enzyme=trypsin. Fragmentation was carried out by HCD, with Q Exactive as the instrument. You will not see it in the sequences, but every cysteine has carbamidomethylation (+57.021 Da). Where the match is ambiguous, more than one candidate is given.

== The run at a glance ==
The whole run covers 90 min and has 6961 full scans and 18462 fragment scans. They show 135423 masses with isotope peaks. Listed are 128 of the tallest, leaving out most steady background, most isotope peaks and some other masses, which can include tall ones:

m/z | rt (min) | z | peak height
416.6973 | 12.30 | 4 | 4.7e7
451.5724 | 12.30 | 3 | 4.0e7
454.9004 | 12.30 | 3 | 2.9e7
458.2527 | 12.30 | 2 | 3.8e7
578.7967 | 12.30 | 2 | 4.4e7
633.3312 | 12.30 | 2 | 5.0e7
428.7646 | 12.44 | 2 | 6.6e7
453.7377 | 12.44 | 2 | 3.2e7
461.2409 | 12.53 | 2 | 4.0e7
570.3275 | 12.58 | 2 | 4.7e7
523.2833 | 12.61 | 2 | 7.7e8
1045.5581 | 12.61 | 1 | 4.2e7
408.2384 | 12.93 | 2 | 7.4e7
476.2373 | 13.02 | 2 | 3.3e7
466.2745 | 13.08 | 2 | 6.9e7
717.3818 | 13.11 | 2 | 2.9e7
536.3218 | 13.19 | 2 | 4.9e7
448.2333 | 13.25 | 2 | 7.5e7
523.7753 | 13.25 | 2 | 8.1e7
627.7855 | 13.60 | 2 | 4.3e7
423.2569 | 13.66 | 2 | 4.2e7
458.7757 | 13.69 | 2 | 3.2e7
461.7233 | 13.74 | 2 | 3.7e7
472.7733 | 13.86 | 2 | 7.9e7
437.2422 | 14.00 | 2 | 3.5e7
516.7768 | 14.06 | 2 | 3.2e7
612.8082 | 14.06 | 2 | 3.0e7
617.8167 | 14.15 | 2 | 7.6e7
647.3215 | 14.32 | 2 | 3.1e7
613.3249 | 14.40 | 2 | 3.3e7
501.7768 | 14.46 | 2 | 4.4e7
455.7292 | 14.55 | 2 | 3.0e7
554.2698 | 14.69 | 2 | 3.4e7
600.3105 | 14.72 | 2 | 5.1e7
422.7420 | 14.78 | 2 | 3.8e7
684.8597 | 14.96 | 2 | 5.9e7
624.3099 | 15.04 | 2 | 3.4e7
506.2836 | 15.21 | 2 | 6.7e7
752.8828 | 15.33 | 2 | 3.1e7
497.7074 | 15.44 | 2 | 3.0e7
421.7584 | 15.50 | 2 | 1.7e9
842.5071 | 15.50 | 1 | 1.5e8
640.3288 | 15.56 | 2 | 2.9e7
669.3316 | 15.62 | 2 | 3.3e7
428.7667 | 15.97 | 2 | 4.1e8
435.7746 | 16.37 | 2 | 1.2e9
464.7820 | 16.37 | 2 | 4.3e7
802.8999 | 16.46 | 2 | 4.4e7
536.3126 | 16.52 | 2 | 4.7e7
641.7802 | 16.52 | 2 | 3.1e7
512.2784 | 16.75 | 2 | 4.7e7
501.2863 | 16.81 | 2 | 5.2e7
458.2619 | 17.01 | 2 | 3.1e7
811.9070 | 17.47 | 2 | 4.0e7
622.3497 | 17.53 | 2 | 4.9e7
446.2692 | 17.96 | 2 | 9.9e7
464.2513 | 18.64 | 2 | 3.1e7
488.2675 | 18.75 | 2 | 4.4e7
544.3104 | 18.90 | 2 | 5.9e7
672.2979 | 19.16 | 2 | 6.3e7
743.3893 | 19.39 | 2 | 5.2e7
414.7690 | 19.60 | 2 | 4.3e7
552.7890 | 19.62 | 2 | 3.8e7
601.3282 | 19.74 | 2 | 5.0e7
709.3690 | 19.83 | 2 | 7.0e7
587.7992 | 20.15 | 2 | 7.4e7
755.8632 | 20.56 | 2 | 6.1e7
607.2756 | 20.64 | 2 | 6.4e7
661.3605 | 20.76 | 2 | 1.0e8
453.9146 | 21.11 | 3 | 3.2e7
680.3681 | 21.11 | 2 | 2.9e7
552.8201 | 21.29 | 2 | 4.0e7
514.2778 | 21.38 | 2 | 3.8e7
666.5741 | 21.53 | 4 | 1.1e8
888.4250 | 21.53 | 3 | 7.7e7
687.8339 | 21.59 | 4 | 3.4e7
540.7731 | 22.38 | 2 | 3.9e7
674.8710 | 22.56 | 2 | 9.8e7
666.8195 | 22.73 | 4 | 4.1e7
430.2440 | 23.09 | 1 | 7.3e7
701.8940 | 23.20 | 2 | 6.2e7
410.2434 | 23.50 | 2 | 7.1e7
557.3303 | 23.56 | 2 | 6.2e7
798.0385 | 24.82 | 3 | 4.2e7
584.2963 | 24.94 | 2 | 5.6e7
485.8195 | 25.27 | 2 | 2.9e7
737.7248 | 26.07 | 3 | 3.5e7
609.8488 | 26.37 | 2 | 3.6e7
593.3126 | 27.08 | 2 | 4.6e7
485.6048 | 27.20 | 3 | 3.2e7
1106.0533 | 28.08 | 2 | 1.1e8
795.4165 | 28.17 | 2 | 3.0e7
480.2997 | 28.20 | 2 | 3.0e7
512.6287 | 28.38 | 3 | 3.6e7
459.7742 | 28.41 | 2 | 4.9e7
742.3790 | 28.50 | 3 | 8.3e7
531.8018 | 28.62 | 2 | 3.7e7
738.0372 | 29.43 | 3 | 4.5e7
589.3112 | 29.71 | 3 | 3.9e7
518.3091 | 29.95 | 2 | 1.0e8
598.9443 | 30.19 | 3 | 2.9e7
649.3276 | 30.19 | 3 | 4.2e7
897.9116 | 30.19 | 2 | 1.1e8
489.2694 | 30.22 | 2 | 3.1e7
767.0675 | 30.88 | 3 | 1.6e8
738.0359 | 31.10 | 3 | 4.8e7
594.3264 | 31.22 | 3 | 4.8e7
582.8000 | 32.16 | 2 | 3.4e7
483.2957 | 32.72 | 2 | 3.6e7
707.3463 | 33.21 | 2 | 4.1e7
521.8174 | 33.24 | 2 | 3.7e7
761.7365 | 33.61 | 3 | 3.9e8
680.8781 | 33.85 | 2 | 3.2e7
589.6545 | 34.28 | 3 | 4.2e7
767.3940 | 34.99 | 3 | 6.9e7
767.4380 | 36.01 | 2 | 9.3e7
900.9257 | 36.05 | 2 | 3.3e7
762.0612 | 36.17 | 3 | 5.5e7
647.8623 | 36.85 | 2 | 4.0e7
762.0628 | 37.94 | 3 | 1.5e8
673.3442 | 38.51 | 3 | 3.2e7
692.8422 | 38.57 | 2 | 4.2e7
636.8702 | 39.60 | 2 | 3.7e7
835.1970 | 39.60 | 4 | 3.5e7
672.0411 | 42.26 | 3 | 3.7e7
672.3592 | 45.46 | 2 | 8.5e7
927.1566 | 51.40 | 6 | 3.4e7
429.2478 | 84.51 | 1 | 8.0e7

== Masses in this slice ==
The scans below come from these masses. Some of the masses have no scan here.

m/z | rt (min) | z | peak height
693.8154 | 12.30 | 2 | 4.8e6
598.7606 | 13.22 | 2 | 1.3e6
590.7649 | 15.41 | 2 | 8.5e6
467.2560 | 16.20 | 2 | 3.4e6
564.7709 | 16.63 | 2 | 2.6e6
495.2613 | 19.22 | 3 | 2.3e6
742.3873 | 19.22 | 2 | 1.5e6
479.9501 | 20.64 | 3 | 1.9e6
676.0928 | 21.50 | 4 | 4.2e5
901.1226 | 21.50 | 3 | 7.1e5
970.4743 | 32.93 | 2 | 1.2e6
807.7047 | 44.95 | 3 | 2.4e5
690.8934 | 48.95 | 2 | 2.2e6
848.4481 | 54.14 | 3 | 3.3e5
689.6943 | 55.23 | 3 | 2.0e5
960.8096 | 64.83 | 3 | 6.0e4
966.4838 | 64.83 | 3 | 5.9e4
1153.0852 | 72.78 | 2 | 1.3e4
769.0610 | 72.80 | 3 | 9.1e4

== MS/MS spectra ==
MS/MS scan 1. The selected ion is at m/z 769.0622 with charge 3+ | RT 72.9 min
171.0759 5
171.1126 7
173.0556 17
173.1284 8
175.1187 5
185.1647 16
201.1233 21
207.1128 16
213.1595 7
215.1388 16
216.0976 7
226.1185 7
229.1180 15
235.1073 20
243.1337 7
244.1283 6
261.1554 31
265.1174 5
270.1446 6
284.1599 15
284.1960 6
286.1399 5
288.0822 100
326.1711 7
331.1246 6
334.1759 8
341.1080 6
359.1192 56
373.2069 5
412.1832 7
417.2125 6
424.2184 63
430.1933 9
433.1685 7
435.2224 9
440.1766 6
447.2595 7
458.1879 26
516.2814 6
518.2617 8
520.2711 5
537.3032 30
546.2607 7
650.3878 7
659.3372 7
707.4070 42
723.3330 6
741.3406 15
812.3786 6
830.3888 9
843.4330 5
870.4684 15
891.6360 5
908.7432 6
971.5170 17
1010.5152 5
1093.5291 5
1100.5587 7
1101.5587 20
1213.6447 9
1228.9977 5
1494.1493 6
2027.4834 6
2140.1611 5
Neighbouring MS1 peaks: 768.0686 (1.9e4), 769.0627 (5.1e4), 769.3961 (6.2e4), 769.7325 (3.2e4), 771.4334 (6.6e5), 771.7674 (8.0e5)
Sequence: DGDAVTSIAYVIETYGIIYNK
Match confidence: 99%
Explained peaks:
- y2+, 261.1554
- y3+, 424.2184
- y4+, 537.3032
- y5+, 650.3878
- y6+, 707.4070
- y7+, 870.4684
- y8+, 971.5170
- y9+, 1100.5587
- y10+, 1213.6447
- b2+, 173.0556
- b3+, 288.0822
- b4+, 359.1192
- b5+, 458.1879
- b9+, 830.3888
- y2-NH3+, 244.1283
- y4-NH3+, 520.2711
- b4-H2O+, 341.1080
- b5-H2O+, 440.1766
- b8-H2O+, 741.3406
- b9-H2O+, 812.3786
- a4+, 331.1246
- a5+, 430.1933
- int AV, 171.1126
- int VT-CO, 173.1284
- int VI-CO, 185.1647
- int VT, 201.1233
- int AY-CO, 207.1128
- int VI, 213.1595
- int IE-CO, 215.1388
- int AY, 235.1073
- int IE, 243.1337
- int TY, 265.1174
- int GII, 284.1960
- int DAV, 286.1399
- int AYV, 334.1759
- int TSIA, 373.2069
- int SIAY, 435.2224
- int IAYV, 447.2595

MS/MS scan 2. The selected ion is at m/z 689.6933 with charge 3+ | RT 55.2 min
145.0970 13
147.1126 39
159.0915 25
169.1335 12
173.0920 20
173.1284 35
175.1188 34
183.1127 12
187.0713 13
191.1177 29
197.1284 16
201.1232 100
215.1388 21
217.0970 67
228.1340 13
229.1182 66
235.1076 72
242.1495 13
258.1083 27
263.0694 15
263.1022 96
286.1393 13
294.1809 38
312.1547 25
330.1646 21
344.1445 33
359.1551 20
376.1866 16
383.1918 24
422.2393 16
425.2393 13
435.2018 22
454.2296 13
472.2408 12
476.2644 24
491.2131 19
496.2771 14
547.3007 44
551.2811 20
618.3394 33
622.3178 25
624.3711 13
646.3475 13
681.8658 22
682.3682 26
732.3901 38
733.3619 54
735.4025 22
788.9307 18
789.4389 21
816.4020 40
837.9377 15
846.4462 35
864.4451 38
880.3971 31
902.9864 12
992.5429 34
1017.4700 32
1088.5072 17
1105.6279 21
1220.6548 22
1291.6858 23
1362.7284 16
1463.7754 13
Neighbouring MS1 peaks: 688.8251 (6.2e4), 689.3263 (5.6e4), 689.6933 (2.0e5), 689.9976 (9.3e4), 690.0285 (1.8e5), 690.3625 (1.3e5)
Sequence: FDIDLTAADLKELAEQFK
Match confidence: 99%
Explained peaks:
- y1+, 147.1126
- y2+, 294.1809
- y3+, 422.2393
- y4+, 551.2811
- y5+, 622.3178
- y6+, 735.4025
- y7+, 864.4451
- y8+, 992.5429
- y9+, 1105.6279
- y10+, 1220.6548
- y11+, 1291.6858
- y11++, 646.3475
- y12+, 1362.7284
- y12++, 681.8658
- y13+, 1463.7754
- y13++, 732.3901
- y14++, 788.9307
- y15++, 846.4462
- y16++, 902.9864
- b2+, 263.1022
- b3+, 376.1866
- b4+, 491.2131
- y15-NH3++, 837.9377
- a2+, 235.1076
- int AAD, 258.1083
- int DLT-H2O, 312.1547
- int DLT, 330.1646
- int DID, 344.1445
- int TAAD, 359.1551
- y12++ isotope, 682.3682
- y14++ isotope, 789.4389

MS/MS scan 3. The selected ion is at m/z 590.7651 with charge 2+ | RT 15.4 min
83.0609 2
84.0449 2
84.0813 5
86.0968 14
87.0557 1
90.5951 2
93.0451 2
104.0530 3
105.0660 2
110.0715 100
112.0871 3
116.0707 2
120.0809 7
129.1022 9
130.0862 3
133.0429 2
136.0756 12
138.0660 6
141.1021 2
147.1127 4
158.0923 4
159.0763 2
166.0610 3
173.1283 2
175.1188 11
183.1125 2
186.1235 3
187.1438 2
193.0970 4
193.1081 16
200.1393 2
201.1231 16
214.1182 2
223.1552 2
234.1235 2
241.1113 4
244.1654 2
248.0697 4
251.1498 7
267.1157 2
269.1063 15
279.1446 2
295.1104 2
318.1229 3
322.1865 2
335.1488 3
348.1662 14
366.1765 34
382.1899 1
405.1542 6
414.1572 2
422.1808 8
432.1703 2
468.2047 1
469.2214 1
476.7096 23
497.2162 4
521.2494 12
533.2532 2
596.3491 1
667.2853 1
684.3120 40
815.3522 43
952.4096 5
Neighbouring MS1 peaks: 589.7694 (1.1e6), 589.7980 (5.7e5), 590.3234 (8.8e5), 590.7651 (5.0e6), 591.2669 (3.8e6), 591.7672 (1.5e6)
Sequence: DLHMYVSCR
Match confidence: 99%
Explained peaks:
- y1+, 175.1188
- y2+, 335.1488
- y3+, 422.1808
- y4+, 521.2494
- y5+, 684.3120
- y6+, 815.3522
- y7+, 952.4096
- y7++, 476.7096
- y8++, 533.2532
- b3+, 366.1765
- b4+, 497.2162
- y1-NH3+, 158.0923
- y2-NH3+, 318.1229
- y3-NH3+, 405.1542
- y5-NH3+, 667.2853
- b3-H2O+, 348.1662
- a2+, 201.1231
- a4+, 469.2214
- int LH-CO, 223.1552
- int HM-CO, 241.1113
- int SC, 248.0697
- int LH, 251.1498
- int MY-CO, 267.1157
- int HM, 269.1063
- int MY, 295.1104
- int LHM, 382.1899
- int HMY, 432.1703
- imm. L/I, 86.0968
- imm. M, 104.0530
- imm. H, 110.0715
- imm. R-NH3, 112.0871
- imm. C(cam), 133.0429
- imm. Y, 136.0756

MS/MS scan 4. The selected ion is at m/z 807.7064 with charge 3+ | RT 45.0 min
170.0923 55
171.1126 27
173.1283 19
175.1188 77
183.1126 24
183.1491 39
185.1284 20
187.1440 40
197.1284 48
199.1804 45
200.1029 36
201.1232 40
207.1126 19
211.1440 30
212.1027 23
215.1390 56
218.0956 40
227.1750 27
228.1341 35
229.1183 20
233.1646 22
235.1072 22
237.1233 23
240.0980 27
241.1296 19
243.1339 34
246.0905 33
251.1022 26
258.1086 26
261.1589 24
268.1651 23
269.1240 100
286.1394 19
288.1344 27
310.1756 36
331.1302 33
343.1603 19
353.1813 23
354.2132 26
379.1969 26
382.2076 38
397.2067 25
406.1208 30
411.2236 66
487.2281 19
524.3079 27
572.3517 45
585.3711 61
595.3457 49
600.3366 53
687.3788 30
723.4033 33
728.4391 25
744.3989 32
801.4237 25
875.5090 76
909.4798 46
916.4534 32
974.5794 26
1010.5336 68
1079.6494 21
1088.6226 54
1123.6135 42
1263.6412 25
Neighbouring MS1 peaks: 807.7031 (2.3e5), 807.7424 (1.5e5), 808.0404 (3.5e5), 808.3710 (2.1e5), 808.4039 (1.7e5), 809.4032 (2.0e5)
Sequence: NMCTSCYPGNILTWQALTYK
Match confidence: 99%
Explained peaks:
- y2+, 310.1756
- y3+, 411.2236
- y4+, 524.3079
- y5+, 595.3457
- y6+, 723.4033
- y7+, 909.4798
- y8+, 1010.5336
- y9+, 1123.6135
- b2+, 246.0905
- b3+, 406.1208
- y13-NH3++, 744.3989
- a2+, 218.0956
- int PGN, 269.1240
- int PGNI, 382.2076
- int TWQA, 487.2281

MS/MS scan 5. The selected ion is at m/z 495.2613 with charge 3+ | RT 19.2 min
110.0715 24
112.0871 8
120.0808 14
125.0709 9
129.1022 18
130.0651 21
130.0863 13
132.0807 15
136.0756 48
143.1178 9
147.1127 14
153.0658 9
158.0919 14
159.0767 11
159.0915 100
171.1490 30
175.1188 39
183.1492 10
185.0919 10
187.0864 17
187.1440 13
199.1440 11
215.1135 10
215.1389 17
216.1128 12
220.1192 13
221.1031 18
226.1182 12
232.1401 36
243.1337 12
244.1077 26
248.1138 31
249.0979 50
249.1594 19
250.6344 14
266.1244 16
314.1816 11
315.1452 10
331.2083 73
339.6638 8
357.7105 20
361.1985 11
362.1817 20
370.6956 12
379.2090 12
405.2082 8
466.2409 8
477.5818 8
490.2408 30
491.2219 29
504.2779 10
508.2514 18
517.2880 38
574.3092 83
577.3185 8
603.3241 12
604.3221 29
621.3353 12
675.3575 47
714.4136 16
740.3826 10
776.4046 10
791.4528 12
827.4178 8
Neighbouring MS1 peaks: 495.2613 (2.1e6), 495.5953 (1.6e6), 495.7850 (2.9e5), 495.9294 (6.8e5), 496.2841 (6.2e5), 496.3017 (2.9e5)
Sequence: QHIEISTTGWVGR
Match confidence: 99%
Explained peaks:
- y1+, 175.1188
- y2+, 232.1401
- y3+, 331.2083
- y4+, 517.2880
- y5+, 574.3092
- y6+, 675.3575
- y7+, 776.4046
- b2+, 266.1244
- b3+, 379.2090
- b4+, 508.2514
- b5+, 621.3353
- b7++, 405.2082
- y1-NH3+, 158.0919
- y2-NH3+, 215.1135
- y3-NH3+, 314.1816
- y4-NH3++, 250.6344
- b2-H2O+, 248.1138
- b2-NH3+, 249.0979
- b3-H2O+, 361.1985
- b3-NH3+, 362.1817
- b4-H2O+, 490.2408
- b4-NH3+, 491.2219
- b5-H2O+, 603.3241
- int TG, 159.0767
- int IE-CO, 215.1389
- int GW-CO, 216.1128
- int IE, 243.1337
- int GW, 244.1077
- imm. H, 110.0715
- imm. R-NH3, 112.0871
- imm. W, 159.0915

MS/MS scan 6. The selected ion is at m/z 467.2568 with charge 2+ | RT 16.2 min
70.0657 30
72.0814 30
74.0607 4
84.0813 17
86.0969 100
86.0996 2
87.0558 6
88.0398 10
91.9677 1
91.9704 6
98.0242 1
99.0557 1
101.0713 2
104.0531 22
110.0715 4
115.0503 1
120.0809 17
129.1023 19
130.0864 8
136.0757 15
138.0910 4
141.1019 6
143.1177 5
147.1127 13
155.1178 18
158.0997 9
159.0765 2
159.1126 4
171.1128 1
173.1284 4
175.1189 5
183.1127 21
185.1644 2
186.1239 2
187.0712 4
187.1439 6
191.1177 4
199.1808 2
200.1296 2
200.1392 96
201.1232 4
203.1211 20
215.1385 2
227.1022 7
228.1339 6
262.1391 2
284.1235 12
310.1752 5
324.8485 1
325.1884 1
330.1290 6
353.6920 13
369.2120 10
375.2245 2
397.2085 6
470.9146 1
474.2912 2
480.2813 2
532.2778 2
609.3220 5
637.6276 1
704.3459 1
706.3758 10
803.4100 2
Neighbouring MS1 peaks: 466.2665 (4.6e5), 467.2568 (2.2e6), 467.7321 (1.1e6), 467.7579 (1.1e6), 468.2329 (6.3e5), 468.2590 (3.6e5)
Sequence: NLPEVYAK
Match confidence: 35%
Explained peaks:
- y1+, 147.1127
- y4+, 480.2813
- y5+, 609.3220
- y6+, 706.3758
- y6++, 353.6920
- b2+, 228.1339
- b3+, 325.1884
- y1-H2O+, 129.1023
- y1-NH3+, 130.0864
- y2-NH3+, 201.1232
- a1+, 87.0558
- a2+, 200.1392
- int PE, 227.1022
- imm. P, 70.0657
- imm. V, 72.0814
- imm. K-NH3, 84.0813
- imm. L/I, 86.0969
- imm. Y, 136.0757

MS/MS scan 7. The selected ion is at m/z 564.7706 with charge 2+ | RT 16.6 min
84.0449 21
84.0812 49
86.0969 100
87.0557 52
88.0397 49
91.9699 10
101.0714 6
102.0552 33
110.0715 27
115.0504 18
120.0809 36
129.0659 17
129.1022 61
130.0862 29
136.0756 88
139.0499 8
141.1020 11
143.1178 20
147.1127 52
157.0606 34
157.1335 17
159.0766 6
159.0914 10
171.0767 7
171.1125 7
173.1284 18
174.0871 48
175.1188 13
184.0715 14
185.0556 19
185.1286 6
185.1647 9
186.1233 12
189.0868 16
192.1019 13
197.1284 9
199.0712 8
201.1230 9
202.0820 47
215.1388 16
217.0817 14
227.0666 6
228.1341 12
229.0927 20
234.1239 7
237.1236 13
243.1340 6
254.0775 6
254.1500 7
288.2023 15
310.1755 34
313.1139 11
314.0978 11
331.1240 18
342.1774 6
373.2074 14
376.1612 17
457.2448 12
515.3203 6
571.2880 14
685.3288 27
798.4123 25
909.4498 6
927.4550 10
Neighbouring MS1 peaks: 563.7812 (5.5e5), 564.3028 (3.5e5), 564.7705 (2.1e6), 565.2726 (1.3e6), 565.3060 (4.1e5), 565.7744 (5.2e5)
Sequence: NSELNNFYK
Match confidence: 99%
Explained peaks:
- y1+, 147.1127
- y2+, 310.1755
- y3+, 457.2448
- y4+, 571.2880
- y5+, 685.3288
- y6+, 798.4123
- y7+, 927.4550
- b2+, 202.0820
- b3+, 331.1240
- y1-H2O+, 129.1022
- y1-NH3+, 130.0862
- y7-H2O+, 909.4498
- b2-H2O+, 184.0715
- b2-NH3+, 185.0556
- b3-H2O+, 313.1139
- b3-NH3+, 314.0978
- a1+, 87.0557
- a2+, 174.0871
- int SE-CO, 189.0868
- int SE-H2O, 199.0712
- int EL-CO, 215.1388
- int SE, 217.0817
- int LN, 228.1341
- int NN, 229.0927
- int EL, 243.1340
- int LNN, 342.1774
- int NNF, 376.1612
- imm. E-H2O, 84.0449
- imm. K-NH3, 84.0812
- imm. L/I, 86.0969
- imm. E, 102.0552
- imm. F, 120.0809
- imm. Y, 136.0756

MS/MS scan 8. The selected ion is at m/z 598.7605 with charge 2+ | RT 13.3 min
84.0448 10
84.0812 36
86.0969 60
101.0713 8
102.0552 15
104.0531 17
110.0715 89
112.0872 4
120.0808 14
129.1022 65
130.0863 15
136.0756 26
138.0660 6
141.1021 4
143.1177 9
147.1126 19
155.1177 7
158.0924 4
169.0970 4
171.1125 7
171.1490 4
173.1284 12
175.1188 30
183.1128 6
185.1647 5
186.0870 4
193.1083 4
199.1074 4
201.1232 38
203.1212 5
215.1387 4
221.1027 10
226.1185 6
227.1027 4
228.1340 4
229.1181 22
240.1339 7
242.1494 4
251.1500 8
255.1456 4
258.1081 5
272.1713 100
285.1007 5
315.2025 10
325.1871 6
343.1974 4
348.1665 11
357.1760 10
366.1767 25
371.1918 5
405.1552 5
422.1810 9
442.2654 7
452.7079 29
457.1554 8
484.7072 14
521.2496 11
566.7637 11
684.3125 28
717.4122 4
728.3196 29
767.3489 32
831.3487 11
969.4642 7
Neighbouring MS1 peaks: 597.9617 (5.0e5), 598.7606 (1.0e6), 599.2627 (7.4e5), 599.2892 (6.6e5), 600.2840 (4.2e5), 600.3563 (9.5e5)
Compared with scan 3, this peptide measures about 15.99 Da heavier. Shared peaks include scan 3's b3+, y1+, y3+, y4+ and y5+. Shifted by that mass, divided by the ion's charge: scan 3's y6+ to 831.3487, y7++ to 484.7072.
Sequence: DLHM[+15.9949]YVSCR
Match confidence: 90%
Explained peaks:
- y1+, 175.1188
- y3+, 422.1810
- y4+, 521.2496
- y5+, 684.3125
- y6+, 831.3487
- y7++, 484.7072
- b2+, 229.1181
- b3+, 366.1767
- y1-NH3+, 158.0924
- y3-NH3+, 405.1552
- y6-CH4SO+, 767.3489
- y7-CH4SO++, 452.7079
- b3-H2O+, 348.1665
- a2+, 201.1232
- precursor-CH4SO++, 566.7637
- int LH, 251.1500
- int HM[+15.9949], 285.1007
- imm. L/I, 86.0969
- imm. M, 104.0531
- imm. H, 110.0715
- imm. R-NH3, 112.0872
- imm. Y, 136.0756

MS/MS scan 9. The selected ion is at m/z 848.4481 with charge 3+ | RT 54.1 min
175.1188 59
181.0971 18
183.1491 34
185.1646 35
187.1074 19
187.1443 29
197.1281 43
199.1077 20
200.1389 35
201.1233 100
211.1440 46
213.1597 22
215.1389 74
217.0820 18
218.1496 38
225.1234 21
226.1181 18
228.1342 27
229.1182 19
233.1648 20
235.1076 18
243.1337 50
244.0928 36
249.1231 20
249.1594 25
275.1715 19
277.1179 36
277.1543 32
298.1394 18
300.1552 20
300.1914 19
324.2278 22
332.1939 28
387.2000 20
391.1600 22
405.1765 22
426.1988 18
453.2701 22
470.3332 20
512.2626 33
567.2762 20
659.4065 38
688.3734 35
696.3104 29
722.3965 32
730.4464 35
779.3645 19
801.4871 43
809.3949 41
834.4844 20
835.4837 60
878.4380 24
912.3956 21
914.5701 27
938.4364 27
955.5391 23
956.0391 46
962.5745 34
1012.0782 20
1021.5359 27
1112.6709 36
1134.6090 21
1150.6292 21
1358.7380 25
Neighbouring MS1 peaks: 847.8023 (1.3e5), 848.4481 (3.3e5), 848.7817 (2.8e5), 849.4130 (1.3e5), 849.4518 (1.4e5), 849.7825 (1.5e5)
Sequence: TVVWNGPMGVFENPTLAAGTLAVAK
Match confidence: 90%
Explained peaks:
- y2+, 218.1496
- y7+, 659.4065
- y8+, 730.4464
- y9+, 801.4871
- y10+, 914.5701
- y12+, 1112.6709
- b2+, 201.1233
- b3+, 300.1914
- y2-H2O+, 200.1389

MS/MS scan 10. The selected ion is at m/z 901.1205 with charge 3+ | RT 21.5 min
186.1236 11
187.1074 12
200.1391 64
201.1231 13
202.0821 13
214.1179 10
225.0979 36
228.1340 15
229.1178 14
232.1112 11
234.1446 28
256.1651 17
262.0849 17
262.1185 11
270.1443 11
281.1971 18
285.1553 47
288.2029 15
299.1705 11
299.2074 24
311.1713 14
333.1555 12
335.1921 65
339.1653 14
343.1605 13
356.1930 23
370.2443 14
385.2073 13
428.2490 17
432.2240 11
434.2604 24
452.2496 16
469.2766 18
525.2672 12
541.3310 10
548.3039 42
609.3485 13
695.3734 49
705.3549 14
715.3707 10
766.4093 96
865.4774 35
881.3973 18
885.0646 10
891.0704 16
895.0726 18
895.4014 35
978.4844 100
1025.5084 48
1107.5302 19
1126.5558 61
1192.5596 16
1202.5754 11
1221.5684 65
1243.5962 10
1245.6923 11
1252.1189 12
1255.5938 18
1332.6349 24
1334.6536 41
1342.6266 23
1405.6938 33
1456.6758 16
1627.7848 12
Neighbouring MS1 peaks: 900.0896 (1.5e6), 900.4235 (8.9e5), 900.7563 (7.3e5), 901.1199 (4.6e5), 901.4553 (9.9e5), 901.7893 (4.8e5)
Sequence: AKVENYKELGLNSETCVAFNVTSK
Match confidence: 99%
Explained peaks:
- y2+, 234.1446
- y3+, 335.1921
- y4+, 434.2604
- y5+, 548.3039
- y6+, 695.3734
- y7+, 766.4093
- y8+, 865.4774
- y9+, 1025.5084
- y10+, 1126.5558
- y11+, 1255.5938
- y12+, 1342.6266
- y13+, 1456.6758
- b2+, 200.1391
- b3+, 299.2074
- b4+, 428.2490
- b6+, 705.3549
- b11+, 1245.6923
- b3-H2O+, 281.1971
- b5-NH3+, 525.2672
- b13-NH3++, 715.3707
- int NV-CO, 186.1236
- int VT, 201.1231
- int NS, 202.0821
- int NV, 214.1179
- int LN, 228.1340
- int VE, 229.1178
- int TC, 262.0849
- int FN, 262.1185
- int GLN, 285.1553
- int AFN, 333.1555
- int VEN, 343.1605
- int VAFN, 432.2240

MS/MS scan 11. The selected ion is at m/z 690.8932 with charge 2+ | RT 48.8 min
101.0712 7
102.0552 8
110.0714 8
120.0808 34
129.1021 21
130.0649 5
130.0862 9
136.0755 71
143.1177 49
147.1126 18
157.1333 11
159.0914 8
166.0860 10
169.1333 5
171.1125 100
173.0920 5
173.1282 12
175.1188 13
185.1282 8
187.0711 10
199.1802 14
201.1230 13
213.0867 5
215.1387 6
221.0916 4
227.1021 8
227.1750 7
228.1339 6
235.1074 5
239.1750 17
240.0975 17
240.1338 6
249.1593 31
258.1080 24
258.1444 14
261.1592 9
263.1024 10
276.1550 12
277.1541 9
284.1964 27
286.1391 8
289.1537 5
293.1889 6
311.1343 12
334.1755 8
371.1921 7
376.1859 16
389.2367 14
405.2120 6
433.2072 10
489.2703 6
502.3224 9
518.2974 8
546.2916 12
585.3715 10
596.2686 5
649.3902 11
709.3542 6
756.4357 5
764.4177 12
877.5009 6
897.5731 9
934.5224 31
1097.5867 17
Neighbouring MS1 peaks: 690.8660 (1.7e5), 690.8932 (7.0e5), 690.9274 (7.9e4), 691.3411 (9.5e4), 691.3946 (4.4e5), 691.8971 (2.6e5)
Sequence: not identified

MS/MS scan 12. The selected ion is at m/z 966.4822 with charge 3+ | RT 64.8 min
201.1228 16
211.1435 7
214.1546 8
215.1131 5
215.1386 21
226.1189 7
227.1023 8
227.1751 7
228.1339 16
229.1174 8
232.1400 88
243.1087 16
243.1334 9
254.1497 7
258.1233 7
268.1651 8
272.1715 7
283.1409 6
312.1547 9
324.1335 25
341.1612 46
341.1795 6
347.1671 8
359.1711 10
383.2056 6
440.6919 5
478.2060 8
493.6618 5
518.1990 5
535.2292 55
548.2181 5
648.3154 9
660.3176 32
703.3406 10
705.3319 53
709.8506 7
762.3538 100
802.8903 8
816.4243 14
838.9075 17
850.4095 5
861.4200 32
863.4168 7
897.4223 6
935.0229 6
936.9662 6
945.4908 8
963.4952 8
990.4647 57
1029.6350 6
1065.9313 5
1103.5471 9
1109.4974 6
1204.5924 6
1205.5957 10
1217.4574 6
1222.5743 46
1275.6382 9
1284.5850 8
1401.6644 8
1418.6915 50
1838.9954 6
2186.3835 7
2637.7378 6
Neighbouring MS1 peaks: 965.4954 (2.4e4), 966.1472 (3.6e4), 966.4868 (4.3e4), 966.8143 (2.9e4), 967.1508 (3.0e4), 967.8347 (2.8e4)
Sequence: IPSYNQLFSGDPVW[+15.9949]ATLEVGGIGMDGR selected as M+2
Match confidence: 90%
Explained peaks:
- y2+, 232.1400
- y3+, 347.1671
- y4+, 478.2060
- y5+, 535.2292
- y6+, 648.3154
- y7+, 705.3319
- y8+, 762.3538
- y9+, 861.4200
- y10+, 990.4647
- y11+, 1103.5471
- y12+, 1204.5924
- y13+, 1275.6382
- b2+, 211.1435
- b6+, 703.3406
- b7+, 816.4243
- b8+, 963.4952
- b11+, 1222.5743
- b13+, 1418.6915
- y2-NH3+, 215.1131
- y5-NH3+, 518.1990
- b8-H2O+, 945.4908
- b13-NH3+, 1401.6644
- int EV-CO, 201.1228
- int TL, 215.1386
- int GGI, 228.1339
- int EV, 229.1174
- int NQ, 243.1087
- int LE, 243.1334
- int DPV, 312.1547
- int GIGM, 359.1711
- y12+ isotope, 1205.5957

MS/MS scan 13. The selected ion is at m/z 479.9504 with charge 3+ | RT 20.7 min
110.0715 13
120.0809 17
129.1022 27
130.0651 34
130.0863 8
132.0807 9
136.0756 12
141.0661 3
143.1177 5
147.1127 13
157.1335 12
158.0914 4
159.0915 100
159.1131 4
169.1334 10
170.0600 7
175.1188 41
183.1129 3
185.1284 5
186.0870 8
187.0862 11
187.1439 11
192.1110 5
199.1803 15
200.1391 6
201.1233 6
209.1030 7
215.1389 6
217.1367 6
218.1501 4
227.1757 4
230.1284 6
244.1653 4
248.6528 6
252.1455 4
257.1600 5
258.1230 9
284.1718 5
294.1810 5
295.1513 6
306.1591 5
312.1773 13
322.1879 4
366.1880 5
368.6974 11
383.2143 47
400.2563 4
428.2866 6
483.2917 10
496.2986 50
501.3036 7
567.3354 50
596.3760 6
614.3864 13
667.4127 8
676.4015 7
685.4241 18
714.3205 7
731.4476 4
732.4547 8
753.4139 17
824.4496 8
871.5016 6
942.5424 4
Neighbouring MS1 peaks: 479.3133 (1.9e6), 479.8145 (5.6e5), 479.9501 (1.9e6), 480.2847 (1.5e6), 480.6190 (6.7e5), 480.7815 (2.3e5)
Sequence: KGTLTLAWAIAHR
Match confidence: 99%
Explained peaks:
- y1+, 175.1188
- y2+, 312.1773
- y3+, 383.2143
- y3++, 192.1110
- y4+, 496.2986
- y4++, 248.6528
- y5+, 567.3354
- y5++, 284.1718
- y6+, 753.4139
- y7+, 824.4496
- b4+, 400.2563
- b5+, 501.3036
- b6+, 614.3864
- b7+, 685.4241
- b8+, 871.5016
- b9+, 942.5424
- y1-NH3+, 158.0914
- y2-NH3+, 295.1513
- y3-NH3+, 366.1880
- y6-NH3++, 368.6974
- b5-H2O+, 483.2917
- b6-H2O+, 596.3760
- b7-H2O+, 667.4127
- int LA-CO, 157.1335
- int LA, 185.1284
- int TL-CO, 187.1439
- int AH, 209.1030
- int TL, 215.1389
- int AW-CO, 230.1284
- int AW, 258.1230
- int IAH, 322.1879
- imm. H, 110.0715
- imm. W, 159.0915

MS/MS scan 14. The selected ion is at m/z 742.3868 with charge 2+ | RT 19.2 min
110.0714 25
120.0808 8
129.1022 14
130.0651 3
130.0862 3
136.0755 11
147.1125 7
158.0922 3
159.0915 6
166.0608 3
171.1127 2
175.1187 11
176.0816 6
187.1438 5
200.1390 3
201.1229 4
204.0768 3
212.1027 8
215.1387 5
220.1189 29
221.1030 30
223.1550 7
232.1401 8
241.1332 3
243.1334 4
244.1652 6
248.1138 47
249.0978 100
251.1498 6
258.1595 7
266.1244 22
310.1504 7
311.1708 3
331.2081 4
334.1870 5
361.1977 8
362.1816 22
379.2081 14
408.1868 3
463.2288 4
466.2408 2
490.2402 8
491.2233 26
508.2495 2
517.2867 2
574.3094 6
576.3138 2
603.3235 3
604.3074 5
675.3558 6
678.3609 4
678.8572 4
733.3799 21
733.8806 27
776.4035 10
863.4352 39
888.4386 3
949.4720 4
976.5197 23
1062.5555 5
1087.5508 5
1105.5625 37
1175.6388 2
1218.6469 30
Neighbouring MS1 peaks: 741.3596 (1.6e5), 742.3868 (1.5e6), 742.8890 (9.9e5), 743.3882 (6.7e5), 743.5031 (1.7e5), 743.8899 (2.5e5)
Same neutral mass as scan 5, in a different charge state and at about the same time. Shared peaks include scan 5's b4+, y1+, y2+, y3+, y4+, y5+, y6+ and y7+.
Sequence: QHIEISTTGWVGR
Match confidence: 99%
Explained peaks:
- y1+, 175.1187
- y2+, 232.1401
- y3+, 331.2081
- y4+, 517.2867
- y5+, 574.3094
- y6+, 675.3558
- y7+, 776.4035
- y8+, 863.4352
- y9+, 976.5197
- y10+, 1105.5625
- y11+, 1218.6469
- y12++, 678.3609
- b2+, 266.1244
- b3+, 379.2081
- b4+, 508.2495
- y1-NH3+, 158.0922
- y10-H2O+, 1087.5508
- b2-H2O+, 248.1138
- b2-NH3+, 249.0978
- b3-H2O+, 361.1977
- b3-NH3+, 362.1816
- b4-H2O+, 490.2402
- b4-NH3+, 491.2233
- b5-H2O+, 603.3235
- b5-NH3+, 604.3074
- b9-H2O+, 949.4720
- precursor-H2O++, 733.3799
- int IS, 201.1229
- int IE-CO, 215.1387
- int HI-CO, 223.1550
- int IE, 243.1334
- int HI, 251.1498
- imm. H, 110.0714
- imm. W, 159.0915
- y12++ isotope, 678.8572
- precursor-H2O++ isotope, 733.8806

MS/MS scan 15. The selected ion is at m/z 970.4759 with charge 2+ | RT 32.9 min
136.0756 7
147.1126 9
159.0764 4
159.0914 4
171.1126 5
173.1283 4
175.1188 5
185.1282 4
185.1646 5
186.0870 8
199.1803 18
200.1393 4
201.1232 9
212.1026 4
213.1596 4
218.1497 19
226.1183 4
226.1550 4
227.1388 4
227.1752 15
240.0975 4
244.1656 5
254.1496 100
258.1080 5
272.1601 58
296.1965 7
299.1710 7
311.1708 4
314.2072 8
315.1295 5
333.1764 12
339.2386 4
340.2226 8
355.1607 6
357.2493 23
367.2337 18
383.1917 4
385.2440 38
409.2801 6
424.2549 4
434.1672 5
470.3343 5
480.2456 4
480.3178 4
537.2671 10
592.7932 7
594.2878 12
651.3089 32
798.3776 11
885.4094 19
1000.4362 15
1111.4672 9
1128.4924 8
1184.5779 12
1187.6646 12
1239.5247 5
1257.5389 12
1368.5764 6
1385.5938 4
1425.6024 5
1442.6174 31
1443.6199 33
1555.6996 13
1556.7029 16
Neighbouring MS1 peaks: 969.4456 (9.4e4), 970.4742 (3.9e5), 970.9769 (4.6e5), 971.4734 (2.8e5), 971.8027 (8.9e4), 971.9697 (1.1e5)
Sequence: ASIILGQEQDSFGGGFDAK
Match confidence: 99%
Explained peaks:
- y1+, 147.1126
- y2+, 218.1497
- y3+, 333.1764
- y4+, 480.2456
- y5+, 537.2671
- y6+, 594.2878
- y7+, 651.3089
- y8+, 798.3776
- y9+, 885.4094
- y10+, 1000.4362
- y11+, 1128.4924
- y12+, 1257.5389
- y13+, 1385.5938
- y14+, 1442.6174
- y15+, 1555.6996
- b2+, 159.0764
- b3+, 272.1601
- b4+, 385.2440
- y2-H2O+, 200.1393
- y2-NH3+, 201.1232
- y11-NH3+, 1111.4672
- y12-H2O+, 1239.5247
- y13-NH3+, 1368.5764
- y14-NH3+, 1425.6024
- b3-H2O+, 254.1496
- b4-H2O+, 367.2337
- b5-H2O+, 480.3178
- a3+, 244.1656
- a4+, 357.2493
- int LG, 171.1126
- int GQ, 186.0870
- int II-CO, 199.1803
- int II, 227.1752
- int QE-H2O, 240.0975
- int QE, 258.1080
- int SII-H2O, 296.1965
- int LGQ, 299.1710
- int SII, 314.2072
- int GQE, 315.1295
- y14+ isotope, 1443.6199
- y15+ isotope, 1556.7029

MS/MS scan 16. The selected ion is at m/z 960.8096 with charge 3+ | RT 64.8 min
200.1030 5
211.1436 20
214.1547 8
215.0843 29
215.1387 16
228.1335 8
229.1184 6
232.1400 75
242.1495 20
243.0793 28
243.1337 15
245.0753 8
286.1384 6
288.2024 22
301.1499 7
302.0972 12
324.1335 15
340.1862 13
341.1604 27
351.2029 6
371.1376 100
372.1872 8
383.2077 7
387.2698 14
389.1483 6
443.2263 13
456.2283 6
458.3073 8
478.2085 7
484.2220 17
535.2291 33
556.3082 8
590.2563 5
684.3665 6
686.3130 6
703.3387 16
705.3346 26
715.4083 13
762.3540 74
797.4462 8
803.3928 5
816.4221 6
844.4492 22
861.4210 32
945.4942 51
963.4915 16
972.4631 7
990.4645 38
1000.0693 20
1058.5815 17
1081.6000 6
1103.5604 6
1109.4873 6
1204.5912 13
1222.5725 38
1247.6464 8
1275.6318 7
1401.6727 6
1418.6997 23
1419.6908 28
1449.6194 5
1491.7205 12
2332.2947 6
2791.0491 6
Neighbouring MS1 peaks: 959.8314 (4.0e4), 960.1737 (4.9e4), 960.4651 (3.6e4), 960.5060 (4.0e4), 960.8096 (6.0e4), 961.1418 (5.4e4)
Sequence: IPSYNQLFSGDPVWATLEVGGIGMDGR selected as M+1
Match confidence: 99%
Explained peaks:
- y2+, 232.1400
- y4+, 478.2085
- y5+, 535.2291
- y7+, 705.3346
- y8+, 762.3540
- y9+, 861.4210
- y10+, 990.4645
- y12+, 1204.5912
- y13+, 1275.6318
- b2+, 211.1436
- b6+, 703.3387
- b7+, 816.4221
- b8+, 963.4915
- b11+, 1222.5725
- b13+, 1418.6997
- y10-H2O+, 972.4631
- b4-H2O+, 443.2263
- b6-NH3+, 686.3130
- b13-NH3+, 1401.6727
- int QL-CO, 214.1547
- int TL, 215.1387
- int GGI, 228.1335
- int EV, 229.1184
- int QL, 242.1495
- int LE, 243.1337
- int EVG, 286.1384
- int PVW, 383.2077
- int PSYNQ, 590.2563
- b13+ isotope, 1419.6908

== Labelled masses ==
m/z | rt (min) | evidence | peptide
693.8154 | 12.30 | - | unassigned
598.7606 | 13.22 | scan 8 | DLHM[+15.9949]YVSCR
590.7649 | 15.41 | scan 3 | DLHMYVSCR
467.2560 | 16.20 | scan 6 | NLPEVYAK (only a guess)
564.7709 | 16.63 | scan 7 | NSELNNFYK
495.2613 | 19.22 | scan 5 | QHIEISTTGWVGR
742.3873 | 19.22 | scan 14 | QHIEISTTGWVGR
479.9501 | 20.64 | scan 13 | KGTLTLAWAIAHR
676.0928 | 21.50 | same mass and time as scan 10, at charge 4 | AKVENYKELGLNSETCVAFNVTSK
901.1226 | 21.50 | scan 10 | AKVENYKELGLNSETCVAFNVTSK
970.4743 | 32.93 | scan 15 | ASIILGQEQDSFGGGFDAK
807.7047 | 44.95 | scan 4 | NMCTSCYPGNILTWQALTYK
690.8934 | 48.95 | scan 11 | unassigned
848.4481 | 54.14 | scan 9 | TVVWNGPMGVFENPTLAAGTLAVAK
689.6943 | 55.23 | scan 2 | FDIDLTAADLKELAEQFK
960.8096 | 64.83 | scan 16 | IPSYNQLFSGDPVWATLEVGGIGMDGR selected as M+1
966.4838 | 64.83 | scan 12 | IPSYNQLFSGDPVW[+15.9949]ATLEVGGIGMDGR selected as M+2
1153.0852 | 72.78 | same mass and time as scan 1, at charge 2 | DGDAVTSIAYVIETYGIIYNK
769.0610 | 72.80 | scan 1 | DGDAVTSIAYVIETYGIIYNK